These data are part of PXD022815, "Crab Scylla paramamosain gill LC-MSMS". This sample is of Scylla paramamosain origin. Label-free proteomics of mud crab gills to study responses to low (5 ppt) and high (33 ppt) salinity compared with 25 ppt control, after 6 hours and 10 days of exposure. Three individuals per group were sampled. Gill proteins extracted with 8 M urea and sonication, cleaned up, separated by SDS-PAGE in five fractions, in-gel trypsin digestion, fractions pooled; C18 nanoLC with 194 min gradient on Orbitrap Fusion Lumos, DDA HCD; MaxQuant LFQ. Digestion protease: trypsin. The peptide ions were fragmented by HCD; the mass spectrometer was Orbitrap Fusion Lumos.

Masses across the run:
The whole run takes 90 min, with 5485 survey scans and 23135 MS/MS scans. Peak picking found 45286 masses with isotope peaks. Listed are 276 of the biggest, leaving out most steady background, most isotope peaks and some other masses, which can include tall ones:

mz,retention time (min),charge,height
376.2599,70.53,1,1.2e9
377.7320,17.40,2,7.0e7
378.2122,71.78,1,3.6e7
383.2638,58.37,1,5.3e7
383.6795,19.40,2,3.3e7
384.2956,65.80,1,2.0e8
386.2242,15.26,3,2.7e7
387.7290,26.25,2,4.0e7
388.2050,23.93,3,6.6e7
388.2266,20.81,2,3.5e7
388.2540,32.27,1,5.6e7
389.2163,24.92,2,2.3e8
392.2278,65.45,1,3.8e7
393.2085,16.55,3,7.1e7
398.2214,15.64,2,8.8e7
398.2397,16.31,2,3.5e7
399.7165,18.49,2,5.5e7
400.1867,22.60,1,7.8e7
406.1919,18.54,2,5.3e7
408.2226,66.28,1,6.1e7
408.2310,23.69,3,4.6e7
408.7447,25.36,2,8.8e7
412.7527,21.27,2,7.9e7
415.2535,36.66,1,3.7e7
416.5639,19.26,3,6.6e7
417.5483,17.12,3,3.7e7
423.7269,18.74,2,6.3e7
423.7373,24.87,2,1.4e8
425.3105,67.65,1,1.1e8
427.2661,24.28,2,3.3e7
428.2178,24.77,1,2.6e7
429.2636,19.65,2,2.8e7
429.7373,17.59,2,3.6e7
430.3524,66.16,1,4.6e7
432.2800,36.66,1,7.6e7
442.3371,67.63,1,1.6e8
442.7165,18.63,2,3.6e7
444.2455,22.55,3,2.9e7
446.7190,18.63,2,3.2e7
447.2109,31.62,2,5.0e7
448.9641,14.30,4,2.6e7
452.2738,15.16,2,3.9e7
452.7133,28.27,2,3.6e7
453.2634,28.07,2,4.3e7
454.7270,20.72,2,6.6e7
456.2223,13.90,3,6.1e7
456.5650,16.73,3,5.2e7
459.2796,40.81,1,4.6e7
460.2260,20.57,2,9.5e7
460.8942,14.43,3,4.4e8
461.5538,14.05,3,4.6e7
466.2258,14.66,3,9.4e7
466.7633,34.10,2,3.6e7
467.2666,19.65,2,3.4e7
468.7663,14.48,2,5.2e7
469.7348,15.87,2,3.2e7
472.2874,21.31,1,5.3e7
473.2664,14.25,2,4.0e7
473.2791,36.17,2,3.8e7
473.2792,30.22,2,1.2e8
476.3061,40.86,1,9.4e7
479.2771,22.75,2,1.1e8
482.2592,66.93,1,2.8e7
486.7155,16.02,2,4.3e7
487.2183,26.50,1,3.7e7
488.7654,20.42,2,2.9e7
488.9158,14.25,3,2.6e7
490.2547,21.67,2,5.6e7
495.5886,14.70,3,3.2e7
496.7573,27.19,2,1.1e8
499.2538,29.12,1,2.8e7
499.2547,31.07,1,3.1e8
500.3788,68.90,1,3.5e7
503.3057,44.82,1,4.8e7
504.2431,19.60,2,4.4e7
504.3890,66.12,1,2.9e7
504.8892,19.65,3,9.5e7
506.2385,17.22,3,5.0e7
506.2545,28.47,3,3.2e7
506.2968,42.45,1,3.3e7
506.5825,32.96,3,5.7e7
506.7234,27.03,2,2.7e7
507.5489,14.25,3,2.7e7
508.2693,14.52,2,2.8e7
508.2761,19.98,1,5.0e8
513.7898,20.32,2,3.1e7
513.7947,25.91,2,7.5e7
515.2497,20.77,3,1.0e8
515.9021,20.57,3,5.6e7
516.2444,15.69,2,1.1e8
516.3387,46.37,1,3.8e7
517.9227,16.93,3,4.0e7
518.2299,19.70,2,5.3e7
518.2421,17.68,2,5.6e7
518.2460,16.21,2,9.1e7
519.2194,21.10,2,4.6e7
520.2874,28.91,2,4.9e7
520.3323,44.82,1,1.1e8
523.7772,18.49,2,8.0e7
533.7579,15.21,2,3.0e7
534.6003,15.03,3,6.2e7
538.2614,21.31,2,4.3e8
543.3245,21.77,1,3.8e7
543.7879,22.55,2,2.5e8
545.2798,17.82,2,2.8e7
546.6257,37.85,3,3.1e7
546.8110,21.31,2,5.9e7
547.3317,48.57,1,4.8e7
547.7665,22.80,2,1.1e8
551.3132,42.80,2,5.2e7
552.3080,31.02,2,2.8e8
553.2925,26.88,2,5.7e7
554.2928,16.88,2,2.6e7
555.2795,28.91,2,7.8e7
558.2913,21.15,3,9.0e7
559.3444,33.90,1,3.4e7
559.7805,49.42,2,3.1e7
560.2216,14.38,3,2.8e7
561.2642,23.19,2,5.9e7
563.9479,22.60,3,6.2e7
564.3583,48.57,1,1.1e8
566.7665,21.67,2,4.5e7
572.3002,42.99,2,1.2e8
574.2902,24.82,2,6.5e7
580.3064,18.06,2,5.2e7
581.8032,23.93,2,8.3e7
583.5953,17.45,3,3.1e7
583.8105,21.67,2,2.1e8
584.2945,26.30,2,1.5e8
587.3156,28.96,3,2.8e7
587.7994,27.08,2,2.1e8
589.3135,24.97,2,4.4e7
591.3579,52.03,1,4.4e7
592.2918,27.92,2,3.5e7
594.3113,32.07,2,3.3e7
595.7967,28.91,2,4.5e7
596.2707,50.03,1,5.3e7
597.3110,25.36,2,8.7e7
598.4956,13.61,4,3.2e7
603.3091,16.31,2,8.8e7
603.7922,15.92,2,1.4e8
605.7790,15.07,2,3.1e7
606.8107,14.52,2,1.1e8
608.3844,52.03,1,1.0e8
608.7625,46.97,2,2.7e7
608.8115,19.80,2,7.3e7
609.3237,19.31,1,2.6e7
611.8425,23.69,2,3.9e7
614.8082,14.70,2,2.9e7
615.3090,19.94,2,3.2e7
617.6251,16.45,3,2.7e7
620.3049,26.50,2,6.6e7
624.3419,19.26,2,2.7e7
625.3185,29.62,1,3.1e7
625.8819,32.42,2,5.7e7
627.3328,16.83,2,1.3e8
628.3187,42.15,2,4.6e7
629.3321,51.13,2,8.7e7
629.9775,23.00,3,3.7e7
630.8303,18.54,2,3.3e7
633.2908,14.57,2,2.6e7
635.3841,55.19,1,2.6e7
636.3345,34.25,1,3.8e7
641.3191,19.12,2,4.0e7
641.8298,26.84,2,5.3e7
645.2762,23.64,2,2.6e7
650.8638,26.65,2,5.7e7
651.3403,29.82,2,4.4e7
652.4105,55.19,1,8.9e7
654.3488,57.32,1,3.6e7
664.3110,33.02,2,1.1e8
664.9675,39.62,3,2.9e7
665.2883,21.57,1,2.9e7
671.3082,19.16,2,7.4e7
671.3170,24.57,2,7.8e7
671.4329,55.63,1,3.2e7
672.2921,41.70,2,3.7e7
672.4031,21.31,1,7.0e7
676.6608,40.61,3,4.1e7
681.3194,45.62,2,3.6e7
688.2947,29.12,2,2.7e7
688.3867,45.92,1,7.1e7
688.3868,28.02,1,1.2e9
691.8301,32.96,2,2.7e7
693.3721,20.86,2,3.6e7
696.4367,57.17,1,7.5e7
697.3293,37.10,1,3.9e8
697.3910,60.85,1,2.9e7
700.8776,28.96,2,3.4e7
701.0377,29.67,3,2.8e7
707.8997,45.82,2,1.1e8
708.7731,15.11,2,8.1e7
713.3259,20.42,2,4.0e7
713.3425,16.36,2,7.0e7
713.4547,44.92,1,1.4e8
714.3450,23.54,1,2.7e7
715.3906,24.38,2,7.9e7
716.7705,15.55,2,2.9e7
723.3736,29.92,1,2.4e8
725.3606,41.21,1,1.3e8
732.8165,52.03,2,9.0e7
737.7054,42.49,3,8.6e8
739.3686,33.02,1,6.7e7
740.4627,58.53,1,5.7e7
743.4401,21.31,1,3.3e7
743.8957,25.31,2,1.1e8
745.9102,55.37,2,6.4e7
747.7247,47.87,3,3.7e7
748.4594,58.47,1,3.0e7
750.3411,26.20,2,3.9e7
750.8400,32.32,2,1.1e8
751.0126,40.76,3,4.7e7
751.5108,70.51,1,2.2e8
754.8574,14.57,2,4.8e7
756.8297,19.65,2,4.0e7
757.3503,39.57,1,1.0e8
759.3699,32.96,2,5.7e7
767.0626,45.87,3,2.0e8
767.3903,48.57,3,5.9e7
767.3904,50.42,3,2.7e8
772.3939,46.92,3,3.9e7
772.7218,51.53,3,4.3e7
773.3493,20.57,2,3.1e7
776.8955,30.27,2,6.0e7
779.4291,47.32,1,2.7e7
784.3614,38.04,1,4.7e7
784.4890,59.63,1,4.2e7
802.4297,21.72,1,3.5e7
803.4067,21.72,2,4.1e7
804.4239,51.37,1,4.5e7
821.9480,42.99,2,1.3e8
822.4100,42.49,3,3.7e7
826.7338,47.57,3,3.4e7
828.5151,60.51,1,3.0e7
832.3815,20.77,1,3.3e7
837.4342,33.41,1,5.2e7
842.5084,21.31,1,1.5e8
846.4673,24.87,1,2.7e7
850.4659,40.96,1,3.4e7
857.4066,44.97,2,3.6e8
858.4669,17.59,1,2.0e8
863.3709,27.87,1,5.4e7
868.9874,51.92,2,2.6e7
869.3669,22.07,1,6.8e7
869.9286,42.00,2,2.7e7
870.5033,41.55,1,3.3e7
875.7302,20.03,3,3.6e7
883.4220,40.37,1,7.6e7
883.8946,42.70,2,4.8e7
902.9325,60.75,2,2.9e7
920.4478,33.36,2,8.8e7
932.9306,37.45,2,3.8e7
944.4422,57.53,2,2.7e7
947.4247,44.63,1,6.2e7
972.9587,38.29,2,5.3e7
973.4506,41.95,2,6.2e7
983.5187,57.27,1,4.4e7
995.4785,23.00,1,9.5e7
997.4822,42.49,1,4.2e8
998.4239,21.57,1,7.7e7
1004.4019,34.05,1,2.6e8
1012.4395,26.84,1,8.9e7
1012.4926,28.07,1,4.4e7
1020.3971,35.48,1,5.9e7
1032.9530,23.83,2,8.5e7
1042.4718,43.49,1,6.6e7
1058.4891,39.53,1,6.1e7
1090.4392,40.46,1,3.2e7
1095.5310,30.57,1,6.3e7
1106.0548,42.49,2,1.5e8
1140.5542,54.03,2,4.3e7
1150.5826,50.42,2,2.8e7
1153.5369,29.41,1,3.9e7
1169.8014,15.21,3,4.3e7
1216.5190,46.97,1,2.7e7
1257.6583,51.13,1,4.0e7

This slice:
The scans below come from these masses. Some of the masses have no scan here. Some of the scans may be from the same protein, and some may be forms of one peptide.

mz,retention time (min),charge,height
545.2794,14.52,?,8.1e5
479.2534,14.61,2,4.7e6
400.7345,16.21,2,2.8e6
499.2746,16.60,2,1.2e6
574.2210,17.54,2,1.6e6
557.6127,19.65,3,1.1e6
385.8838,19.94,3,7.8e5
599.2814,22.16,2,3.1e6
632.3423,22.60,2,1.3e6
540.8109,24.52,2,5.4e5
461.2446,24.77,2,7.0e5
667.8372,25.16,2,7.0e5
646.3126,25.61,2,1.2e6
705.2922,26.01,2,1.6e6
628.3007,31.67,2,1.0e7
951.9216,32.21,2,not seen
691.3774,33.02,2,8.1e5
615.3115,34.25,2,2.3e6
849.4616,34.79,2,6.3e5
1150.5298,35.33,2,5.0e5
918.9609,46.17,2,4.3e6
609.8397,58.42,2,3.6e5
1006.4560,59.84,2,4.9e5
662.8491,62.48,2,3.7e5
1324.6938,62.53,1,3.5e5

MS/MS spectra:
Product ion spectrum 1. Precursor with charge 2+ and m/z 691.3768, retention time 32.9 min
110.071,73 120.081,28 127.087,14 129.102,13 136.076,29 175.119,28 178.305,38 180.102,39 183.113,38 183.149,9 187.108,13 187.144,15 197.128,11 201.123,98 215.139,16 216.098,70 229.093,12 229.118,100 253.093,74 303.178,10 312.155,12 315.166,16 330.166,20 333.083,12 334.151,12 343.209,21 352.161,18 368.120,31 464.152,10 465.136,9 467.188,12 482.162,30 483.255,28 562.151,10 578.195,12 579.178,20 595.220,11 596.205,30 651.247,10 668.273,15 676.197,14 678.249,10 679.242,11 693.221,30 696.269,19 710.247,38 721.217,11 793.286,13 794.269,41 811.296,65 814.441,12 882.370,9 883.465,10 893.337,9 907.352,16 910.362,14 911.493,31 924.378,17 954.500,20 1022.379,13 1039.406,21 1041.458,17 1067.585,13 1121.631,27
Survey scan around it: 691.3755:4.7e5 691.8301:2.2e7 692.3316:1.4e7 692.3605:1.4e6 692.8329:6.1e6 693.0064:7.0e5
Best candidate: TNVIATLNPDAPR, toss-up, 60%
Protein: glutaminyl-peptide cyclotransferase (O3P69_008125, A0AAW0T098), if the peptide is right
Assigned peaks: 175.119 y1 | 216.098 b2 | 315.166 b3 | 343.209 y3 | 883.465 y8 | 954.500 y9 | 1067.585 y10

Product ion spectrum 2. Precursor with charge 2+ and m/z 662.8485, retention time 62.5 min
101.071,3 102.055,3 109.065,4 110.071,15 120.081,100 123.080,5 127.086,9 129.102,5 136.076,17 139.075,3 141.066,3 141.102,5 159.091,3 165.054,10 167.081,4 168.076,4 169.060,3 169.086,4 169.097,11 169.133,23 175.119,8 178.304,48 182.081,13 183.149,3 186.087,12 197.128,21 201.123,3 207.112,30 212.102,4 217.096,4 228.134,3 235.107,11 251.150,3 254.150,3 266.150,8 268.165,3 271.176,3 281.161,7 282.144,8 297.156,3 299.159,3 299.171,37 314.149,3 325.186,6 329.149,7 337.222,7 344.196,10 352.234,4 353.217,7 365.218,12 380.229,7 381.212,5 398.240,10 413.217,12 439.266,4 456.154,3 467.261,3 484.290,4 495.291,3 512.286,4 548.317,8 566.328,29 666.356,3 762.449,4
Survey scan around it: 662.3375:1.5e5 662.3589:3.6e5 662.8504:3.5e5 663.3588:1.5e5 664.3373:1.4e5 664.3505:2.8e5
Best candidate: QGLVPAPVFSFY, near certain, 99%
Protein: Peptidase A1 domain-containing protein (O3P69_004967, A0AAW0UAD2)
Assigned peaks: 101.071 a1 | 120.081 imm(F) | 136.076 imm(Y) | 141.102 internal PA-CO | 168.076 b2-H2O | 169.060 b2-NH3 | 169.097 internal PA | 169.133 internal VP-CO | 182.081 y1 | 186.087 b2 | 197.128 internal VP | 207.112 internal FS-CO | 217.096 internal FS-H2O | 235.107 internal FS | 266.150 internal PAP | 268.165 internal VPA | 271.176 a3 | 281.161 b3-H2O | 282.144 b3-NH3 | 299.171 b3 | 329.149 y2 | 344.196 internal PVF | 365.218 internal VPAP | 380.229 b4-H2O | 381.212 b4-NH3 | 398.240 b4 | 495.291 b5 | 512.286 internal PAPVF | 548.317 b6-H2O | 566.328 b6 | 762.449 b8

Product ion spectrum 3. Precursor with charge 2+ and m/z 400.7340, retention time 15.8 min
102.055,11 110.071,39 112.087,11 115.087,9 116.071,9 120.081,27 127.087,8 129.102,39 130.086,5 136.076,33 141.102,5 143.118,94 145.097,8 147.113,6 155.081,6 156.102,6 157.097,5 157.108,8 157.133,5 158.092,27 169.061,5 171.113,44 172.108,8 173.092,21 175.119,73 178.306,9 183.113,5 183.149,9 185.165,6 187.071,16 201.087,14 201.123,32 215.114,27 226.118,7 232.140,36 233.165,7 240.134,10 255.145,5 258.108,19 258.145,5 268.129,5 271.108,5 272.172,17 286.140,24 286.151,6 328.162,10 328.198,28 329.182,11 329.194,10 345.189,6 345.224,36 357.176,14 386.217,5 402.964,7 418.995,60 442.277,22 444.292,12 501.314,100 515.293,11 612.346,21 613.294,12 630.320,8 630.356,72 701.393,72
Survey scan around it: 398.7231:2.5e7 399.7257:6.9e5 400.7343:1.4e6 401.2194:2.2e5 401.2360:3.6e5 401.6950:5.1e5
Best candidate: VAEGVIGR, near certain, 99%
Protein: Galectin (O3P69_005437, A0AAW0UC20)
Assigned peaks: 102.055 imm(E) | 112.087 imm(R-NH3) | 129.102 internal GV-CO | 143.118 a2 | 157.097 internal GV | 157.108 y1-H2O | 158.092 y1-NH3 | 169.061 internal EG-H2O | 171.113 b2 | 173.092 internal AE-CO | 175.119 y1 | 187.071 internal EG | 201.087 internal AE | 215.114 y2-NH3 | 232.140 y2 | 258.108 internal AEG | 268.129 internal EGV-H2O | 286.140 internal EGV | 328.198 y3-NH3 | 329.182 a4 | 345.224 y3 | 357.176 b4 | 444.292 y4 | 501.314 y5 | 612.346 y6-H2O | 630.356 y6 | 701.393 y7

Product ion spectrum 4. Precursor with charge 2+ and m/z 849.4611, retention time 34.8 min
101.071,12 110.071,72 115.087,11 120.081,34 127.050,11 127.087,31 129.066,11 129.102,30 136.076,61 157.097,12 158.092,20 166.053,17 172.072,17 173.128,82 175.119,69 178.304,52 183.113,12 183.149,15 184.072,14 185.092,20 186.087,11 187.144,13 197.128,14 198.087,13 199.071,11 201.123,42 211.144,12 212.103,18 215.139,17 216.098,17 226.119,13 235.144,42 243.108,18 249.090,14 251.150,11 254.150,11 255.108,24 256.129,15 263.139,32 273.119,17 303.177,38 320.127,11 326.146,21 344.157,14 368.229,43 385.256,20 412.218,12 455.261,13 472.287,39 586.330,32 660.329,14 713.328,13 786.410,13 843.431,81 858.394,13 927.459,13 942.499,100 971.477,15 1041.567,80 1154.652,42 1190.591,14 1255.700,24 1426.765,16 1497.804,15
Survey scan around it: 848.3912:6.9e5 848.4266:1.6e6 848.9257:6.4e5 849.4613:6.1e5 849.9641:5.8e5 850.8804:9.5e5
Best candidate: TVAGNTLVVGGQESPLR, near certain, 99%
Protein: Malectin domain-containing protein (O3P69_010704, A0AAW0TGD3)
Assigned peaks: 101.071 imm(Q) | 129.066 internal AG | 129.102 internal VG-CO | 157.097 internal VG | 158.092 y1-NH3 | 172.072 internal GN | 173.128 a2 | 175.119 y1 | 183.113 b2-H2O | 183.149 internal PL-CO | 185.092 internal SP | 186.087 internal GQ | 187.144 internal TL-CO | 197.128 internal TL-H2O | 198.087 internal NT-H2O | 201.123 b2 | 211.144 internal PL | 215.139 internal TL | 216.098 internal NT | 243.108 internal AGN | 254.150 b3-H2O | 255.108 internal GNT-H2O | 273.119 internal GNT | 344.157 internal AGNT | 368.229 y3-NH3 | 385.256 y3 | 455.261 y4-NH3 | 472.287 y4 | 786.410 y7 | 843.431 y8 | 942.499 y9 | 1041.567 y10 | 1154.652 y11 | 1255.700 y12 | 1426.765 y14 | 1497.804 y15

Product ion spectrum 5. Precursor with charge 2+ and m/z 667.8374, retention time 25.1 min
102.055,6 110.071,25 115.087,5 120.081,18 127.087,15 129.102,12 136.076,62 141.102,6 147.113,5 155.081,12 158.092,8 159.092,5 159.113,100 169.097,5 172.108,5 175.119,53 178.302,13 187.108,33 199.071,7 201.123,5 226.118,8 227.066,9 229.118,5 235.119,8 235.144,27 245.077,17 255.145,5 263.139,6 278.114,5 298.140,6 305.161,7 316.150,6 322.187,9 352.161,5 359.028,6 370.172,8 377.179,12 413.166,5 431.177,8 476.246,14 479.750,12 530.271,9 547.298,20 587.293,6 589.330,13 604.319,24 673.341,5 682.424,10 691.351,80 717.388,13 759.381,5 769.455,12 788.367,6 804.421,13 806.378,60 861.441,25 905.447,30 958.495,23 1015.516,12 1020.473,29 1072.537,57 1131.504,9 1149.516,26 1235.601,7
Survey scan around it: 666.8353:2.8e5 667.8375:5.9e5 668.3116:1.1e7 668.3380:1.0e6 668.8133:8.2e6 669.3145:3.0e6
Best candidate: VYGGPGSQLVSDR, near certain, 99%
Protein: Venom dipeptidyl peptidase 4 (O3P69_001205, A0AAW0UPG6)
Assigned peaks: 136.076 imm(Y) | 158.092 y1-NH3 | 175.119 y1 | 235.144 a2 | 263.139 b2 | 278.114 internal YGG | 370.172 internal PGSQ | 377.179 b4 | 476.246 y4 | 479.750 y9²⁺ | 589.330 y5 | 717.388 y6 | 804.421 y7 | 861.441 y8 | 958.495 b10 | 1015.516 y10 | 1072.537 y11 | 1235.601 y12

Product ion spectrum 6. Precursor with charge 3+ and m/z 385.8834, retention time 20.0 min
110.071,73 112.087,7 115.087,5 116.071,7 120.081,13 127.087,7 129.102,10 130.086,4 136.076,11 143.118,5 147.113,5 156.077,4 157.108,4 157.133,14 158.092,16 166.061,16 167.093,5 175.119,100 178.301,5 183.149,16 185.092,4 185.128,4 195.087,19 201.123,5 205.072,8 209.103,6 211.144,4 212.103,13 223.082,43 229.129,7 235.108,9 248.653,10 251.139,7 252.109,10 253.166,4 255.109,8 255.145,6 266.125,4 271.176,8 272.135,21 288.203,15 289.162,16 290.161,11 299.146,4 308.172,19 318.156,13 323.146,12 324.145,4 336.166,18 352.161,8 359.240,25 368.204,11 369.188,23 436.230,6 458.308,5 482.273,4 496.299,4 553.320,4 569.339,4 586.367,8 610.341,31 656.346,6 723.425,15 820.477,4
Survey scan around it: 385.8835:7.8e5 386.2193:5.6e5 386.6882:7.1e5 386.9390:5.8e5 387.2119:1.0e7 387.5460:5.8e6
Best candidate: (+27.99)-HGLPLGGHAIR, very likely, 85%
Protein: Peptidase C1A papain C-terminal domain-containing protein (O3P69_019610, A0AAW0SYC0)
Assigned peaks: 110.071 imm(H) | 112.087 imm(R-NH3) | 157.108 y1-H2O | 157.133 internal AI-CO | 158.092 y1-NH3 | 166.061 b1 | 175.119 y1 | 183.149 internal LP-CO | 185.128 internal AI | 195.087 a2 | 205.072 b2-H2O | 209.103 internal HA | 211.144 internal LP | 223.082 b2 | 248.653 y4²⁺ | 252.109 internal GGH | 266.125 internal GHA | 271.176 y2-NH3 | 288.203 y2 | 308.172 a3 | 318.156 b3-H2O | 323.146 internal GGHA | 336.166 b3 | 359.240 y3 | 496.299 y4 | 553.320 y5 | 610.341 y6 | 723.425 y7 | 820.477 y8

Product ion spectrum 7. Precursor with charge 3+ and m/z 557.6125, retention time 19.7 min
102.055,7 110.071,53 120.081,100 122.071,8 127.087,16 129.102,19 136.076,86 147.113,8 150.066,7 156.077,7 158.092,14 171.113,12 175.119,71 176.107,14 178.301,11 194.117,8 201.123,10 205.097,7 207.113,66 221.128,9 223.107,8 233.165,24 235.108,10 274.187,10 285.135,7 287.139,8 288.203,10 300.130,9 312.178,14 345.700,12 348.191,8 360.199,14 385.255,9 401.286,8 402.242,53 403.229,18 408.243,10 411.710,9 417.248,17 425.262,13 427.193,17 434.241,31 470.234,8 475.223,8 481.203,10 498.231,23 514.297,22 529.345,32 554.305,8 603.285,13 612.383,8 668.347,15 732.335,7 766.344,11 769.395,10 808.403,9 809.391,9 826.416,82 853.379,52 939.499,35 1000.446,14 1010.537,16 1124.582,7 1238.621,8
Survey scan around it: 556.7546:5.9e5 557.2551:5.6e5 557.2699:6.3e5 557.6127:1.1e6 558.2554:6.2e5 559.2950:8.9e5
Best candidate: AYPTNNAIGTNELHR, near certain, 99%
Protein: glutaminyl-peptide cyclotransferase (O3P69_008125, A0AAW0T098)
Assigned peaks: 102.055 imm(E) | 110.071 imm(H) | 136.076 imm(Y) | 158.092 y1-NH3 | 171.113 internal IG | 175.119 y1 | 207.113 a2 | 235.108 b2 | 300.130 internal NNA | 312.178 y2 | 425.262 y3 | 427.193 internal PTNN | 498.231 internal PTNNA | 554.305 y4 | 668.347 y5 | 732.335 b7 | 769.395 y6 | 808.403 y7-H2O | 809.391 y7-NH3 | 826.416 y7 | 939.499 y8 | 1010.537 y9 | 1124.582 y10 | 1238.621 y11

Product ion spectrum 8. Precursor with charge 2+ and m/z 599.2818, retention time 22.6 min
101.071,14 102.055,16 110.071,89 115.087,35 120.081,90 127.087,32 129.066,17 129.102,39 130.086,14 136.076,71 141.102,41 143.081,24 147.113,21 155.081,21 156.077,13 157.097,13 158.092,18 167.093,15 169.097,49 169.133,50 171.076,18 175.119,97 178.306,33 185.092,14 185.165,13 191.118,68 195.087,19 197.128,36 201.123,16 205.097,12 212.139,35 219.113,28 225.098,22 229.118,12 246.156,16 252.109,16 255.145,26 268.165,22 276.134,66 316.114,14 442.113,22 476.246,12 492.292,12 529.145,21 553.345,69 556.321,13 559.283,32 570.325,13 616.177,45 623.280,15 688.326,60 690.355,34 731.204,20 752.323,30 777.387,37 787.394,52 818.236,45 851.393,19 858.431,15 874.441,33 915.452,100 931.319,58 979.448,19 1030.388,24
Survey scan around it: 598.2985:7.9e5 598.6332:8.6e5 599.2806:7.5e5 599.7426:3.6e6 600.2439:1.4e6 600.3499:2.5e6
Best candidate: AFGAVEVM(+15.99)SDR, near certain, 99%
Protein: Peptidase C1A papain C-terminal domain-containing protein (O3P69_019610, A0AAW0SYC0)
Assigned peaks: 102.055 imm(E) | 120.081 imm(F) | 158.092 y1-NH3 | 175.119 y1 | 191.118 a2 | 219.113 b2 | 276.134 b3 | 559.283 y5-CH4SO | 623.280 y5 | 688.326 y6-CH4SO | 752.323 y6 | 787.394 y7-CH4SO | 851.393 y7 | 858.431 y8-CH4SO | 915.452 y9-CH4SO | 979.448 y9

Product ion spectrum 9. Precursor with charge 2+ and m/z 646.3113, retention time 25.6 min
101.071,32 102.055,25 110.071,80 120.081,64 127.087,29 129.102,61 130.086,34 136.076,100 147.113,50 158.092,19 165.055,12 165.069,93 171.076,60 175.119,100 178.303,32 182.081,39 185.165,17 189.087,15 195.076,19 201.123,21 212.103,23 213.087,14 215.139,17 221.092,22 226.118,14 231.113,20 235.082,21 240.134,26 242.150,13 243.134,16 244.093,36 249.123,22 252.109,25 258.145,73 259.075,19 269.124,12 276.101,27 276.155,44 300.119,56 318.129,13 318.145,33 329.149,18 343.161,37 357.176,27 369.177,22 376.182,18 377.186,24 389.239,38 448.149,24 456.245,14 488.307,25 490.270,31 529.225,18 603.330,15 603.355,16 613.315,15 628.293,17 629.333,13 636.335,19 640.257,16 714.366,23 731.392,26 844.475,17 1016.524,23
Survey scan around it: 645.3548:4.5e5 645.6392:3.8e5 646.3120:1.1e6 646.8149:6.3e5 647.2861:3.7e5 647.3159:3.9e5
Best candidate: M(+15.99)QGDIQDVIEK, near certain, 99%
Protein: ATP synthase subunit beta (O3P69_008867, A0AAW0TPS3)
Assigned peaks: 101.071 imm(Q) | 102.055 imm(E) | 129.102 y1-H2O | 130.086 y1-NH3 | 147.113 y1 | 212.103 b2-CH4SO | 258.145 y2-H2O | 259.075 b2-NH3 | 269.124 b3-CH4SO | 276.101 b2 | 276.155 y2 | 343.161 internal QDV | 357.176 internal DIQ | 389.239 y3 | 448.149 b4 | 456.245 internal IQDV | 488.307 y4 | 603.330 y5 | 714.366 y6-NH3 | 731.392 y6 | 844.475 y7 | 1016.524 y9

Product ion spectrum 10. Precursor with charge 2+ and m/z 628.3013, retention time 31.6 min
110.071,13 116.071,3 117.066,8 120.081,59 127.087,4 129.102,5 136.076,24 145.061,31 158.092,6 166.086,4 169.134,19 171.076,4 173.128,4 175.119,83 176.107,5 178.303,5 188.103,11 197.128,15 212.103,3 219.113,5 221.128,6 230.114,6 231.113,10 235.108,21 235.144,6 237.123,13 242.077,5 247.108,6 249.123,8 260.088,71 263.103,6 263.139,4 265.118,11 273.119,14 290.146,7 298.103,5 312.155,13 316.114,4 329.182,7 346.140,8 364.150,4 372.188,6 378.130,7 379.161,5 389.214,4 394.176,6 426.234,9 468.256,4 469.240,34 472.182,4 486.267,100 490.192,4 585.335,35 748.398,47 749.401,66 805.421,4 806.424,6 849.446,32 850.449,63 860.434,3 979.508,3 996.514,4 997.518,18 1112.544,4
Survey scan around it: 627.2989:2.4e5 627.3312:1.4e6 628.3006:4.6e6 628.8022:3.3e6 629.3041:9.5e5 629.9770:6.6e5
Best candidate: SGDFTYVPVDR, near certain, 99%
Protein: Peptidase A1 domain-containing protein (O3P69_004967, A0AAW0UAD2)
Assigned peaks: 117.066 a2 | 120.081 imm(F) | 136.076 imm(Y) | 145.061 b2 | 158.092 y1-NH3 | 169.134 internal VP-CO | 175.119 y1 | 197.128 internal VP | 221.128 internal FT-CO | 231.113 internal FT-H2O | 235.108 internal DF-CO | 235.144 internal YV-CO | 237.123 internal TY-CO | 242.077 b3-H2O | 247.108 internal TY-H2O | 249.123 internal FT | 260.088 b3 | 263.103 internal DF | 263.139 internal YV | 265.118 internal TY | 273.119 y2-NH3 | 290.146 y2 | 312.155 internal PVD | 346.140 internal DFT-H2O | 364.150 internal DFT | 372.188 y3-NH3 | 389.214 y3 | 468.256 y4-H2O | 469.240 y4-NH3 | 486.267 y4 | 490.192 b5-H2O | 585.335 y5 | 748.398 y6 | 849.446 y7 | 996.514 y8

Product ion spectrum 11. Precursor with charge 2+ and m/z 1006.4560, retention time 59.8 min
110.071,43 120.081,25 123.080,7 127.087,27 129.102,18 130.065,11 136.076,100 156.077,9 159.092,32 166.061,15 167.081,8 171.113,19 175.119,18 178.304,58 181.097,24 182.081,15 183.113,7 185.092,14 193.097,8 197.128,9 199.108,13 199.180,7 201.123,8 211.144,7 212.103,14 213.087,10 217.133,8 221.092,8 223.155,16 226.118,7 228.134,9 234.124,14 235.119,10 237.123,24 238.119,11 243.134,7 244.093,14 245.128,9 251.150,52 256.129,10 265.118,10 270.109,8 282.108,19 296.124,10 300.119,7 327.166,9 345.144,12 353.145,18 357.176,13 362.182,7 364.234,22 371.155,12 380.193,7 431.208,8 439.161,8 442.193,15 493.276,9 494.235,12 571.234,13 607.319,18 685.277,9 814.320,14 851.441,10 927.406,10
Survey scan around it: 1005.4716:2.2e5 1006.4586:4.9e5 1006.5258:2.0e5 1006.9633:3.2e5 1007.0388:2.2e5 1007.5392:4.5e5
Best candidate: DPSAAEGGELILGGSDPTYY, near certain, 99%
Protein: Peptidase A1 domain-containing protein (O3P69_004967, A0AAW0UAD2)
Assigned peaks: 136.076 imm(Y) | 182.081 y1 | 185.092 a2 | 213.087 b2 | 228.134 internal LGG | 238.119 internal PSA-H2O | 244.093 internal EGG | 256.129 internal PSA | 282.108 b3-H2O | 300.119 b3 | 327.166 internal PSAA | 345.144 y2 | 353.145 b4-H2O | 357.176 internal GGEL | 371.155 b4 | 442.193 b5 | 571.234 b6 | 685.277 b8 | 814.320 b9 | 927.406 b10

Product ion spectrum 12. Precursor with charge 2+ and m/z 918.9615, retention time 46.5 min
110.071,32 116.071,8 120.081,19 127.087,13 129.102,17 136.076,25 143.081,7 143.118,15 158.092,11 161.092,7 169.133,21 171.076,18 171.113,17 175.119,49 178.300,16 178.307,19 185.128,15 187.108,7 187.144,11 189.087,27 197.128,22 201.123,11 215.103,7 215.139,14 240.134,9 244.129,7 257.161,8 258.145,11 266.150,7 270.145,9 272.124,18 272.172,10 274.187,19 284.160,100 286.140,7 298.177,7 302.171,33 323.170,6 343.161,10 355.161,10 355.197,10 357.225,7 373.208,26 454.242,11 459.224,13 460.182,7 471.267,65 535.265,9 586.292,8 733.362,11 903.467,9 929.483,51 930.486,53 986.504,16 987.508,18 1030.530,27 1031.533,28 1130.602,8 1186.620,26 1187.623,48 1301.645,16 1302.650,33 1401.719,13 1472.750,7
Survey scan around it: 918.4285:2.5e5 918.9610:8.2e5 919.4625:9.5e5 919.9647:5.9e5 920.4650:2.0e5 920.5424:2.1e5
Best candidate: STIAVDGVTPVFDNM(+15.99)VR, likely, 75%
Protein: Peptidase A1 domain-containing protein (O3P69_004967, A0AAW0UAD2), if the peptide is right
Assigned peaks: 120.081 imm(F) | 158.092 y1-NH3 | 161.092 a2 | 171.076 b2-H2O | 175.119 y1 | 189.087 b2 | 240.134 internal GVT-H2O | 257.161 y2-NH3 | 258.145 internal GVT | 272.124 internal VDG | 274.187 y2 | 284.160 b3-H2O | 286.140 internal AVD | 298.177 internal VTP | 302.171 b3 | 343.161 internal AVDG | 355.197 b4-H2O | 357.225 y3-CH4SO | 373.208 b4 | 459.224 internal PVFD | 471.267 y4-CH4SO | 535.265 y4 | 586.292 y5-CH4SO | 733.362 y6-CH4SO | 929.483 y8-CH4SO | 930.486 y8-CH4SO M+1 | 1030.530 y9-CH4SO | 1031.533 y9-CH4SO M+1 | 1186.620 y11-CH4SO | 1187.623 b12 | 1301.645 y12-CH4SO | 1302.650 b13

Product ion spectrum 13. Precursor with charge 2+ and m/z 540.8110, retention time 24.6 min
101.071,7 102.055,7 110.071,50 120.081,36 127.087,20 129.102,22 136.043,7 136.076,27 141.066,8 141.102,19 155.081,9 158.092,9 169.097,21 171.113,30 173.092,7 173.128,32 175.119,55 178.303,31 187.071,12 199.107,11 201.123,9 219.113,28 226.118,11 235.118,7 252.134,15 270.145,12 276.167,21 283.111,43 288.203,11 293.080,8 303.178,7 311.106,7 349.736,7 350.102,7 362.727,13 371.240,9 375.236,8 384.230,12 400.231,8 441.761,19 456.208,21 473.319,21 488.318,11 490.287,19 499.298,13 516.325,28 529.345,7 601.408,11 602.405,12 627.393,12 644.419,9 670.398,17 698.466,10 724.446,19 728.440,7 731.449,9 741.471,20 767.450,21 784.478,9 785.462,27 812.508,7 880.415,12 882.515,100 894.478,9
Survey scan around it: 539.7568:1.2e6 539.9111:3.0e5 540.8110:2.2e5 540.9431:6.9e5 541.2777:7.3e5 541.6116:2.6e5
Best candidate: TPPGAQLIGAR, near certain, 99%
Protein: Chitin-binding type-2 domain-containing protein (O3P69_001495, A0AAW0V256)
Assigned peaks: 101.071 imm(Q) | 158.092 y1-NH3 | 171.113 a2 | 175.119 y1 | 199.107 b2 | 226.118 internal PGA | 252.134 internal PPG | 303.178 y3 | 441.761 y9²⁺ | 490.287 y10²⁺ | 529.345 y5 | 728.440 y7 | 785.462 y8 | 882.515 y9

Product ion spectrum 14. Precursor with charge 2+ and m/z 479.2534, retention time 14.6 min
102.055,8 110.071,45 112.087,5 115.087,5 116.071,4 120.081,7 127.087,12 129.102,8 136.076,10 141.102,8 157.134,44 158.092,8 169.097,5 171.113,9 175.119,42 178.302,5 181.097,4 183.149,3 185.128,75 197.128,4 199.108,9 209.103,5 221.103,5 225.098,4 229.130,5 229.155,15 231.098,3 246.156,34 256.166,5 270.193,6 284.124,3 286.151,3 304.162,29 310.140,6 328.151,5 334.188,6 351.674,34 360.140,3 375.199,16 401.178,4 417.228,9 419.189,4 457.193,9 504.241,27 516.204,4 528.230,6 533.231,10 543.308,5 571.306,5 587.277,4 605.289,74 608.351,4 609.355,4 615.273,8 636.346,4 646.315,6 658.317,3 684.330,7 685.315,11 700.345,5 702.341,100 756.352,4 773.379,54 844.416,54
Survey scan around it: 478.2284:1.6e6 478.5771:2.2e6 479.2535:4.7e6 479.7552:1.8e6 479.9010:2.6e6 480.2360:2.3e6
Best candidate: IAAPTEEAR, near certain, 99%
Protein: Peptidase A1 domain-containing protein (O3P69_004967, A0AAW0UAD2)
Assigned peaks: 102.055 imm(E) | 112.087 imm(R-NH3) | 141.102 internal AP-CO | 157.134 a2 | 158.092 y1-NH3 | 169.097 internal AP | 171.113 internal PT-CO | 175.119 y1 | 181.097 internal PT-H2O | 185.128 b2 | 199.108 internal PT | 229.130 y2-NH3 | 231.098 internal TE | 246.156 y2 | 256.166 b3 | 310.140 internal PTE-H2O | 328.151 internal PTE | 351.674 y6²⁺ | 360.140 internal TEE | 375.199 y3 | 457.193 internal PTEE | 504.241 y4 | 528.230 internal PTEEA | 587.277 y5-H2O | 605.289 y5 | 684.330 y6-H2O | 685.315 y6-NH3 | 702.341 y6 | 756.352 y7-NH3 | 773.379 y7 | 844.416 y8

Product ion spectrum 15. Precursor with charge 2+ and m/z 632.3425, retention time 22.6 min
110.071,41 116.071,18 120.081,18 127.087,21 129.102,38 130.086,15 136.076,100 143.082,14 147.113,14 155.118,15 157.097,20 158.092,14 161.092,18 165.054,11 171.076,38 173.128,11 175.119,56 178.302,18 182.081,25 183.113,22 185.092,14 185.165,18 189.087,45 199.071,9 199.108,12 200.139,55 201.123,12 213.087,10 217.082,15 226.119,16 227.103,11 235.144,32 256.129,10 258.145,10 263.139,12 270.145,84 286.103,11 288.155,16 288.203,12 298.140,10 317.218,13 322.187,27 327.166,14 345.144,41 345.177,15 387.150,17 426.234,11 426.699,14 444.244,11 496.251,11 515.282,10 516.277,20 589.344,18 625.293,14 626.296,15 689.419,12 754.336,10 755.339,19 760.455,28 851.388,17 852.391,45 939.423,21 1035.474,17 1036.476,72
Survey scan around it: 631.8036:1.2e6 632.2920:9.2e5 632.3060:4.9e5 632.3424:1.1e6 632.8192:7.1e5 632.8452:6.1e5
Best candidate: STDTVAVSSVAVK, very likely, 90%
Protein: Peptidase A1 domain-containing protein (O3P69_004967, A0AAW0UAD2)
Assigned peaks: 129.102 y1-H2O | 130.086 y1-NH3 | 147.113 y1 | 161.092 a2 | 171.076 b2-H2O | 189.087 b2 | 286.103 b3-H2O | 317.218 y3 | 387.150 b4-H2O | 689.419 y7 | 760.455 y8

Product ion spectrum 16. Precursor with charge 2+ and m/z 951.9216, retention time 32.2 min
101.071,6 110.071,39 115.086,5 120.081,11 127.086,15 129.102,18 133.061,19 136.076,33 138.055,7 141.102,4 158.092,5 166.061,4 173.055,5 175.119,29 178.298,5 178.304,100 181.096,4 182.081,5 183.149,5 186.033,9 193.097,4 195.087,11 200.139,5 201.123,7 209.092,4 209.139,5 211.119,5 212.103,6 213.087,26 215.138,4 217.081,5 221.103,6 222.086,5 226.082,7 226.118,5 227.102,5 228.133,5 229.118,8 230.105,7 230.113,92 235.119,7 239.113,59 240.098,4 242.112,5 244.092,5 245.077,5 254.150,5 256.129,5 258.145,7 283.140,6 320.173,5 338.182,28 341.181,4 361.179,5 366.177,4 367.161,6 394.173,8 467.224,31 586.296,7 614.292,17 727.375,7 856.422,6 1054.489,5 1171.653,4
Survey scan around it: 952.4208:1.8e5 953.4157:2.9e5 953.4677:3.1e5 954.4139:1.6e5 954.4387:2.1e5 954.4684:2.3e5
Best candidate: THVEFIESENSVDGEPN, near certain, 99%
Protein: Adapter molecule Crk (O3P69_009618, A0AAW0SWB9)
Assigned peaks: 110.071 imm(H) | 120.081 imm(F) | 133.061 y1 | 173.055 internal DG | 201.123 internal VE-CO | 209.092 internal EP-H2O | 211.119 a2 | 212.103 y2-H2O | 213.087 y2-NH3 | 217.081 internal ES | 221.103 b2-H2O | 226.082 internal EN-H2O | 227.102 internal EP | 229.118 internal VE | 230.113 y2 | 239.113 b2 | 244.092 internal EN | 320.173 b3-H2O | 338.182 b3 | 366.177 internal HVE | 467.224 b4 | 586.296 a5 | 614.292 b5 | 727.375 b6 | 856.422 b7 | 1054.489 b9-H2O

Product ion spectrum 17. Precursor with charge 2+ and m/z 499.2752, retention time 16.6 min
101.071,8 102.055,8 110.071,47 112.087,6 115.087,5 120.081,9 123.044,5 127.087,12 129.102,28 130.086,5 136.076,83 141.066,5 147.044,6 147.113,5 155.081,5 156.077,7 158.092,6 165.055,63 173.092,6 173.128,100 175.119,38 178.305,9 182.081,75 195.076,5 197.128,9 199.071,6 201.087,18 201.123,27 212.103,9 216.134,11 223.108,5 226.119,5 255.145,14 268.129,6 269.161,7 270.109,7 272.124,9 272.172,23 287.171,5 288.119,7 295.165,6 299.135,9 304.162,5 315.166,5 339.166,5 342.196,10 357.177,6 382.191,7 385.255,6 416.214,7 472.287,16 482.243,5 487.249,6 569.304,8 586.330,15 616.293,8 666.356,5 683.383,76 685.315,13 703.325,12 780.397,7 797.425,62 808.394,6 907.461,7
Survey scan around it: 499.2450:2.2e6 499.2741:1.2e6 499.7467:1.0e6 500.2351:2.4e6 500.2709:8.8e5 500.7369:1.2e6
Best candidate: TVNPNSLPR, near certain, 99%
Protein: Peptidase C1A papain C-terminal domain-containing protein (O3P69_019610, A0AAW0SYC0)
Assigned peaks: 112.087 imm(R-NH3) | 158.092 y1-NH3 | 173.128 a2 | 175.119 y1 | 201.123 b2 | 212.103 internal NP | 255.145 y2-NH3 | 272.172 y2 | 287.171 a3 | 299.135 internal PNS | 315.166 b3 | 342.196 y6²⁺ | 385.255 y3 | 472.287 y4 | 569.304 y5-NH3 | 586.330 y5 | 666.356 y6-NH3 | 683.383 y6 | 780.397 y7-NH3 | 797.425 y7

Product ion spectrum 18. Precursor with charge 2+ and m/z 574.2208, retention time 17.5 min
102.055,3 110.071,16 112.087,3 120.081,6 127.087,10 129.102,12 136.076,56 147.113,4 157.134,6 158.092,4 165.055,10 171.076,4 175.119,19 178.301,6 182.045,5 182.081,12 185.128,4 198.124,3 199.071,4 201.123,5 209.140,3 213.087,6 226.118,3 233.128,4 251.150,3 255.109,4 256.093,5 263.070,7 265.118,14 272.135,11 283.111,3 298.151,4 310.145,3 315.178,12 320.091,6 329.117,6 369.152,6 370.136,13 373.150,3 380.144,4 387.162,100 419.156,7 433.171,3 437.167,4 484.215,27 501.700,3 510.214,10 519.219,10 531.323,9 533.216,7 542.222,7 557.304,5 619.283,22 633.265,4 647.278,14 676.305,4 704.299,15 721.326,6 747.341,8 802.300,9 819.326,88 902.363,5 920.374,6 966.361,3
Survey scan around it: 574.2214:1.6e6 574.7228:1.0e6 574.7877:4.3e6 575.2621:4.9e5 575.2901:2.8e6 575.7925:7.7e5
Best candidate: RDDPYGDM(+15.99)Y, near certain, 99%
Protein: RRM domain-containing protein (O3P69_016372, A0AAW0TDX0)
Assigned peaks: 112.087 imm(R-NH3) | 136.076 imm(Y) | 182.081 y1 | 213.087 internal DP | 255.109 b2-NH3 | 263.070 internal DM(+15.99) | 265.118 y2-CH4SO | 272.135 b2 | 320.091 internal GDM(+15.99) | 329.117 y2 | 369.152 b3-H2O | 370.136 b3-NH3 | 380.144 y3-CH4SO | 387.162 b3 | 433.171 internal DPYG | 437.167 y4-CH4SO | 484.215 b4 | 542.222 precursor-CH4SO²⁺ | 619.283 a5 | 647.278 b5 | 676.305 a6 | 704.299 b6 | 802.300 b7-NH3 | 819.326 b7 | 902.363 b8-CH4SO | 966.361 b8

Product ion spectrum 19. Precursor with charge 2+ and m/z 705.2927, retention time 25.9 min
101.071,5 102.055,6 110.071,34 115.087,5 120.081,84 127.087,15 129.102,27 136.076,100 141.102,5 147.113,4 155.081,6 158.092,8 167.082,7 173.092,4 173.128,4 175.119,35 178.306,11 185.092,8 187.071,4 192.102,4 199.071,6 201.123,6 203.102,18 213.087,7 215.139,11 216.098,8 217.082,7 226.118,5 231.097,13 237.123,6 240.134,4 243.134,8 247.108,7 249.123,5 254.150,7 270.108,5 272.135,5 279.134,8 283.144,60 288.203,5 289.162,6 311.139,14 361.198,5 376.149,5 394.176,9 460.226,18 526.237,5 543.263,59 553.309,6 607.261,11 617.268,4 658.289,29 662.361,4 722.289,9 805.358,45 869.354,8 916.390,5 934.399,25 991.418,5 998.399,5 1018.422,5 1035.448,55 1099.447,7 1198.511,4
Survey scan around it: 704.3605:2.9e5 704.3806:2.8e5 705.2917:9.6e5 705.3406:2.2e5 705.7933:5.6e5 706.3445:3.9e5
Best candidate: FYTEFDM(+15.99)GNNR, near certain, 99%
Protein: Peptidase A1 domain-containing protein (O3P69_004967, A0AAW0UAD2)
Assigned peaks: 102.055 imm(E) | 120.081 imm(F) | 136.076 imm(Y) | 158.092 y1-NH3 | 175.119 y1 | 203.102 internal TE-CO | 213.087 internal TE-H2O | 231.097 internal TE | 272.135 y2-NH3 | 283.144 a2 | 289.162 y2 | 311.139 b2 | 394.176 b3-H2O | 460.226 y4 | 543.263 y5-CH4SO | 607.261 y5 | 658.289 y6-CH4SO | 722.289 y6 | 805.358 y7-CH4SO | 869.354 y7 | 934.399 y8-CH4SO | 998.399 y8 | 1035.448 y9-CH4SO | 1099.447 y9 | 1198.511 y10-CH4SO

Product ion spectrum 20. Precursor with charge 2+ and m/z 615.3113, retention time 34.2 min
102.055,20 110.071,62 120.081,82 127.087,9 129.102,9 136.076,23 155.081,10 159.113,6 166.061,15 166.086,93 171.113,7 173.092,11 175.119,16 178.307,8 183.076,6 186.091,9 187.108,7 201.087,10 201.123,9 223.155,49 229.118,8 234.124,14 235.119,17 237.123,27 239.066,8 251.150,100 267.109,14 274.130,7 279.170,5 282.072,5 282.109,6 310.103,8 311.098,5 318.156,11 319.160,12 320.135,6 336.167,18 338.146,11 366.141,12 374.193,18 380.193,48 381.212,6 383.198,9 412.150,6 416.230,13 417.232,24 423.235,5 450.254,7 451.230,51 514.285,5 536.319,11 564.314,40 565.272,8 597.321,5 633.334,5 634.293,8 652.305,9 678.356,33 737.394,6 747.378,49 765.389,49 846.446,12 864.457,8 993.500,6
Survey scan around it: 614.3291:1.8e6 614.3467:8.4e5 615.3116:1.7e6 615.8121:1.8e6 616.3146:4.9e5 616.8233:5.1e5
Best candidate: IHEALNSVEAF, near certain, 99%
Protein: maleylacetoacetate isomerase (O3P69_003691, A0AAW0UGG4)
Assigned peaks: 102.055 imm(E) | 110.071 imm(H) | 120.081 imm(F) | 159.113 internal SV-CO | 166.086 y1 | 173.092 internal EA-CO | 183.076 internal EA-H2O | 187.108 internal SV | 201.087 internal EA | 201.123 internal VE-CO | 223.155 a2 | 229.118 internal VE | 237.123 y2 | 251.150 b2 | 267.109 internal HE | 320.135 internal HEA-H2O | 338.146 internal HEA | 374.193 b7-H2O²⁺ | 380.193 b3 | 383.198 b7²⁺ | 423.235 a4 | 451.230 b4 | 536.319 a5 | 564.314 b5 | 678.356 b6 | 737.394 a7 | 747.378 b7-H2O | 765.389 b7 | 846.446 b8-H2O | 864.457 b8 | 993.500 b9

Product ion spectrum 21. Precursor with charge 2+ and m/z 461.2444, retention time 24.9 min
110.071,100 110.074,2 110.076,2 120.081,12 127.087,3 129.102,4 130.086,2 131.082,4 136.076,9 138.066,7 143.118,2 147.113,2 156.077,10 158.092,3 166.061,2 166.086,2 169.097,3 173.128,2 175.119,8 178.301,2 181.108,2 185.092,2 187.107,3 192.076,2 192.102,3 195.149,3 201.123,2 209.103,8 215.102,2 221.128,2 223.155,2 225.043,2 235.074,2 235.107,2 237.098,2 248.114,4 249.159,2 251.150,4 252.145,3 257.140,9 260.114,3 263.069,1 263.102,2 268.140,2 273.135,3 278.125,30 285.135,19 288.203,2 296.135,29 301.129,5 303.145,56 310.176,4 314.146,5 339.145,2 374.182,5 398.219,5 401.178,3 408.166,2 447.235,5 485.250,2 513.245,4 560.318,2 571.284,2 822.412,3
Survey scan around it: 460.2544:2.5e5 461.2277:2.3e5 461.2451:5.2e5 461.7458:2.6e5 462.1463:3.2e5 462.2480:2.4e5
Best candidate: VDFLHYK, very likely, 85%
Protein: Peptidase C1A papain C-terminal domain-containing protein (O3P69_019610, A0AAW0SYC0)
Assigned peaks: 110.071 imm(H) | 120.081 imm(F) | 129.102 y1-H2O | 130.086 y1-NH3 | 136.076 imm(Y) | 147.113 y1 | 187.107 a2 | 215.102 b2 | 310.176 y2 | 398.219 internal FLH | 447.235 y3 | 513.245 internal DFLH | 560.318 y4 | 822.412 y6

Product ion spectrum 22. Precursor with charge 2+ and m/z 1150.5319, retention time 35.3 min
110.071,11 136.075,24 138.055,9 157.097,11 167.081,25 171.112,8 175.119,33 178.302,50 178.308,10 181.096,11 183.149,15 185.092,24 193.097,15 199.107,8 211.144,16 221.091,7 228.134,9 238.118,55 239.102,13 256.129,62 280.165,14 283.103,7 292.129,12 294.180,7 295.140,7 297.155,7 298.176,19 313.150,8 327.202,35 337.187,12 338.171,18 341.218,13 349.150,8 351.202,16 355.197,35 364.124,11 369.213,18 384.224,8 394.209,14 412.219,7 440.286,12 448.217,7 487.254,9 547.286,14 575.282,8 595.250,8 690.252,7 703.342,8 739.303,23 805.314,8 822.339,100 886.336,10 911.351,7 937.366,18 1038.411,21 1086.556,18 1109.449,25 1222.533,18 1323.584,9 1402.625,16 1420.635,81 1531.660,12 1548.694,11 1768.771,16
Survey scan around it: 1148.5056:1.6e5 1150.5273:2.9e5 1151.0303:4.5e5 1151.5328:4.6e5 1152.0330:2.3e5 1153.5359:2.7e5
Best candidate: IPSAVGYQPTLATDM(+15.99)GSM(+31.99)QER, toss-up, 40%
Protein: ATP synthase subunit beta (O3P69_008867, A0AAW0TPS3), if the peptide is right
Assigned peaks: 136.075 imm(Y) | 175.119 y1 | 183.149 a2 | 211.144 b2 | 280.165 b3-H2O | 298.176 b3 | 341.218 a4 | 351.202 b4-H2O | 369.213 b4 | 595.250 y4 | 739.303 y6 | 822.339 y7-CH4SO | 886.336 y7 | 937.366 y8-CH4SO | 1038.411 y9-CH4SO | 1109.449 y10-CH4SO | 1222.533 y11-CH4SO | 1323.584 y12-CH4SO | 1420.635 y13-CH4SO | 1548.694 y14-CH4SO | 1768.771 y16-CH4SO

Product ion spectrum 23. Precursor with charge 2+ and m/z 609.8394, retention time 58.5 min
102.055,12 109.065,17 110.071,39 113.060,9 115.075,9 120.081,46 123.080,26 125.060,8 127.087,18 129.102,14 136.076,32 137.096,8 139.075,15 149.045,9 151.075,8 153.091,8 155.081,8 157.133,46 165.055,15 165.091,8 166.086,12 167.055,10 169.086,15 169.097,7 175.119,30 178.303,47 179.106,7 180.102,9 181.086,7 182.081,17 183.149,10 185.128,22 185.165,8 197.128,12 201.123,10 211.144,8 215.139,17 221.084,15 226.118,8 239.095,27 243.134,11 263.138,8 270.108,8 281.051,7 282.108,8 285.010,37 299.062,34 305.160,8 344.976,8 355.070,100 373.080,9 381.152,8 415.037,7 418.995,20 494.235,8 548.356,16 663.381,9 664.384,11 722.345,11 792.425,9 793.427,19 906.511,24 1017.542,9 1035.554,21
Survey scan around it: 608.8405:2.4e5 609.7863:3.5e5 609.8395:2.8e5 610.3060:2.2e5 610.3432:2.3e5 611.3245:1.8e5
Best candidate: ALELEDILFR, near certain, 99%
Protein: Venom dipeptidyl peptidase 4 (O3P69_001205, A0AAW0UPG6)
Assigned peaks: 102.055 imm(E) | 120.081 imm(F) | 157.133 a2 | 175.119 y1 | 185.128 b2 | 305.160 y2-NH3 | 548.356 y4 | 663.381 y5 | 792.425 y6

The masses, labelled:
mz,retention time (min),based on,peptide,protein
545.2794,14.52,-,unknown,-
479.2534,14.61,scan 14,IAAPTEEAR,Peptidase A1 domain-containing protein (A0AAW0UAD2)
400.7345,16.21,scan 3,VAEGVIGR,Galectin (A0AAW0UC20)
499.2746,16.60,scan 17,TVNPNSLPR,Peptidase C1A papain C-terminal domain-containing protein (A0AAW0SYC0)
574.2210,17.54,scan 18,RDDPYGDM(+15.99)Y,RRM domain-containing protein (A0AAW0TDX0)
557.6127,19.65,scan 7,AYPTNNAIGTNELHR,glutaminyl-peptide cyclotransferase (A0AAW0T098)
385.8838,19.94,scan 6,(+27.99)-HGLPLGGHAIR,Peptidase C1A papain C-terminal domain-containing protein (A0AAW0SYC0)
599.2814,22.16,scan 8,AFGAVEVM(+15.99)SDR,Peptidase C1A papain C-terminal domain-containing protein (A0AAW0SYC0)
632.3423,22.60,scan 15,STDTVAVSSVAVK,Peptidase A1 domain-containing protein (A0AAW0UAD2)
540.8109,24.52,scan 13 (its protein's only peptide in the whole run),TPPGAQLIGAR,Chitin-binding type-2 domain-containing protein (A0AAW0V256) (rests on one peptide)
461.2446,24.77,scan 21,VDFLHYK,Peptidase C1A papain C-terminal domain-containing protein (A0AAW0SYC0)
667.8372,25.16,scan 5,VYGGPGSQLVSDR,Venom dipeptidyl peptidase 4 (A0AAW0UPG6)
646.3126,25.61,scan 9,M(+15.99)QGDIQDVIEK,ATP synthase subunit beta (A0AAW0TPS3)
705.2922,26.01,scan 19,FYTEFDM(+15.99)GNNR,Peptidase A1 domain-containing protein (A0AAW0UAD2)
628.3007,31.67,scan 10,SGDFTYVPVDR,Peptidase A1 domain-containing protein (A0AAW0UAD2)
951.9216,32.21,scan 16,THVEFIESENSVDGEPN,Adapter molecule Crk (A0AAW0SWB9)
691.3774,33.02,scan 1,TNVIATLNPDAPR (uncertain),"glutaminyl-peptide cyclotransferase (A0AAW0T098), if the peptide is right"
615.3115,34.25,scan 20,IHEALNSVEAF,maleylacetoacetate isomerase (A0AAW0UGG4)
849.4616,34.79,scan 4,TVAGNTLVVGGQESPLR,Malectin domain-containing protein (A0AAW0TGD3)
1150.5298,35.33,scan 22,IPSAVGYQPTLATDM(+15.99)GSM(+31.99)QER (only a guess),"ATP synthase subunit beta (A0AAW0TPS3), if the peptide is right"
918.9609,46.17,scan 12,STIAVDGVTPVFDNM(+15.99)VR (uncertain),"Peptidase A1 domain-containing protein (A0AAW0UAD2), if the peptide is right"
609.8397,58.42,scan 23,ALELEDILFR,Venom dipeptidyl peptidase 4 (A0AAW0UPG6)
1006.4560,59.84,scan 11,DPSAAEGGELILGGSDPTYY,Peptidase A1 domain-containing protein (A0AAW0UAD2)
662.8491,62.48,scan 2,QGLVPAPVFSFY,Peptidase A1 domain-containing protein (A0AAW0UAD2)
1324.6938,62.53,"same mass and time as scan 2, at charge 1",QGLVPAPVFSFY,Peptidase A1 domain-containing protein (A0AAW0UAD2)

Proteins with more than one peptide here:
- Scans 2, 10, 11, 14, 15 and 19: 6 peptides of Peptidase A1 domain-containing protein (O3P69_004967, A0AAW0UAD2). These scans cover residues 164-176, 222-233, 237-267, 303-311 and 395-405 of its 412 residues. Scan 12 may belong here too.
- Scans 5 and 23: 2 peptides of Venom dipeptidyl peptidase 4 (O3P69_001205, A0AAW0UPG6). These scans cover residues 623-635 and 801-810 of its 843 residues.
- Scans 6, 8, 17 and 21: 4 peptides of Peptidase C1A papain C-terminal domain-containing protein (O3P69_019610, A0AAW0SYC0). These scans cover residues 76-84, 112-122, 258-264 and 272-282 of its 332 residues.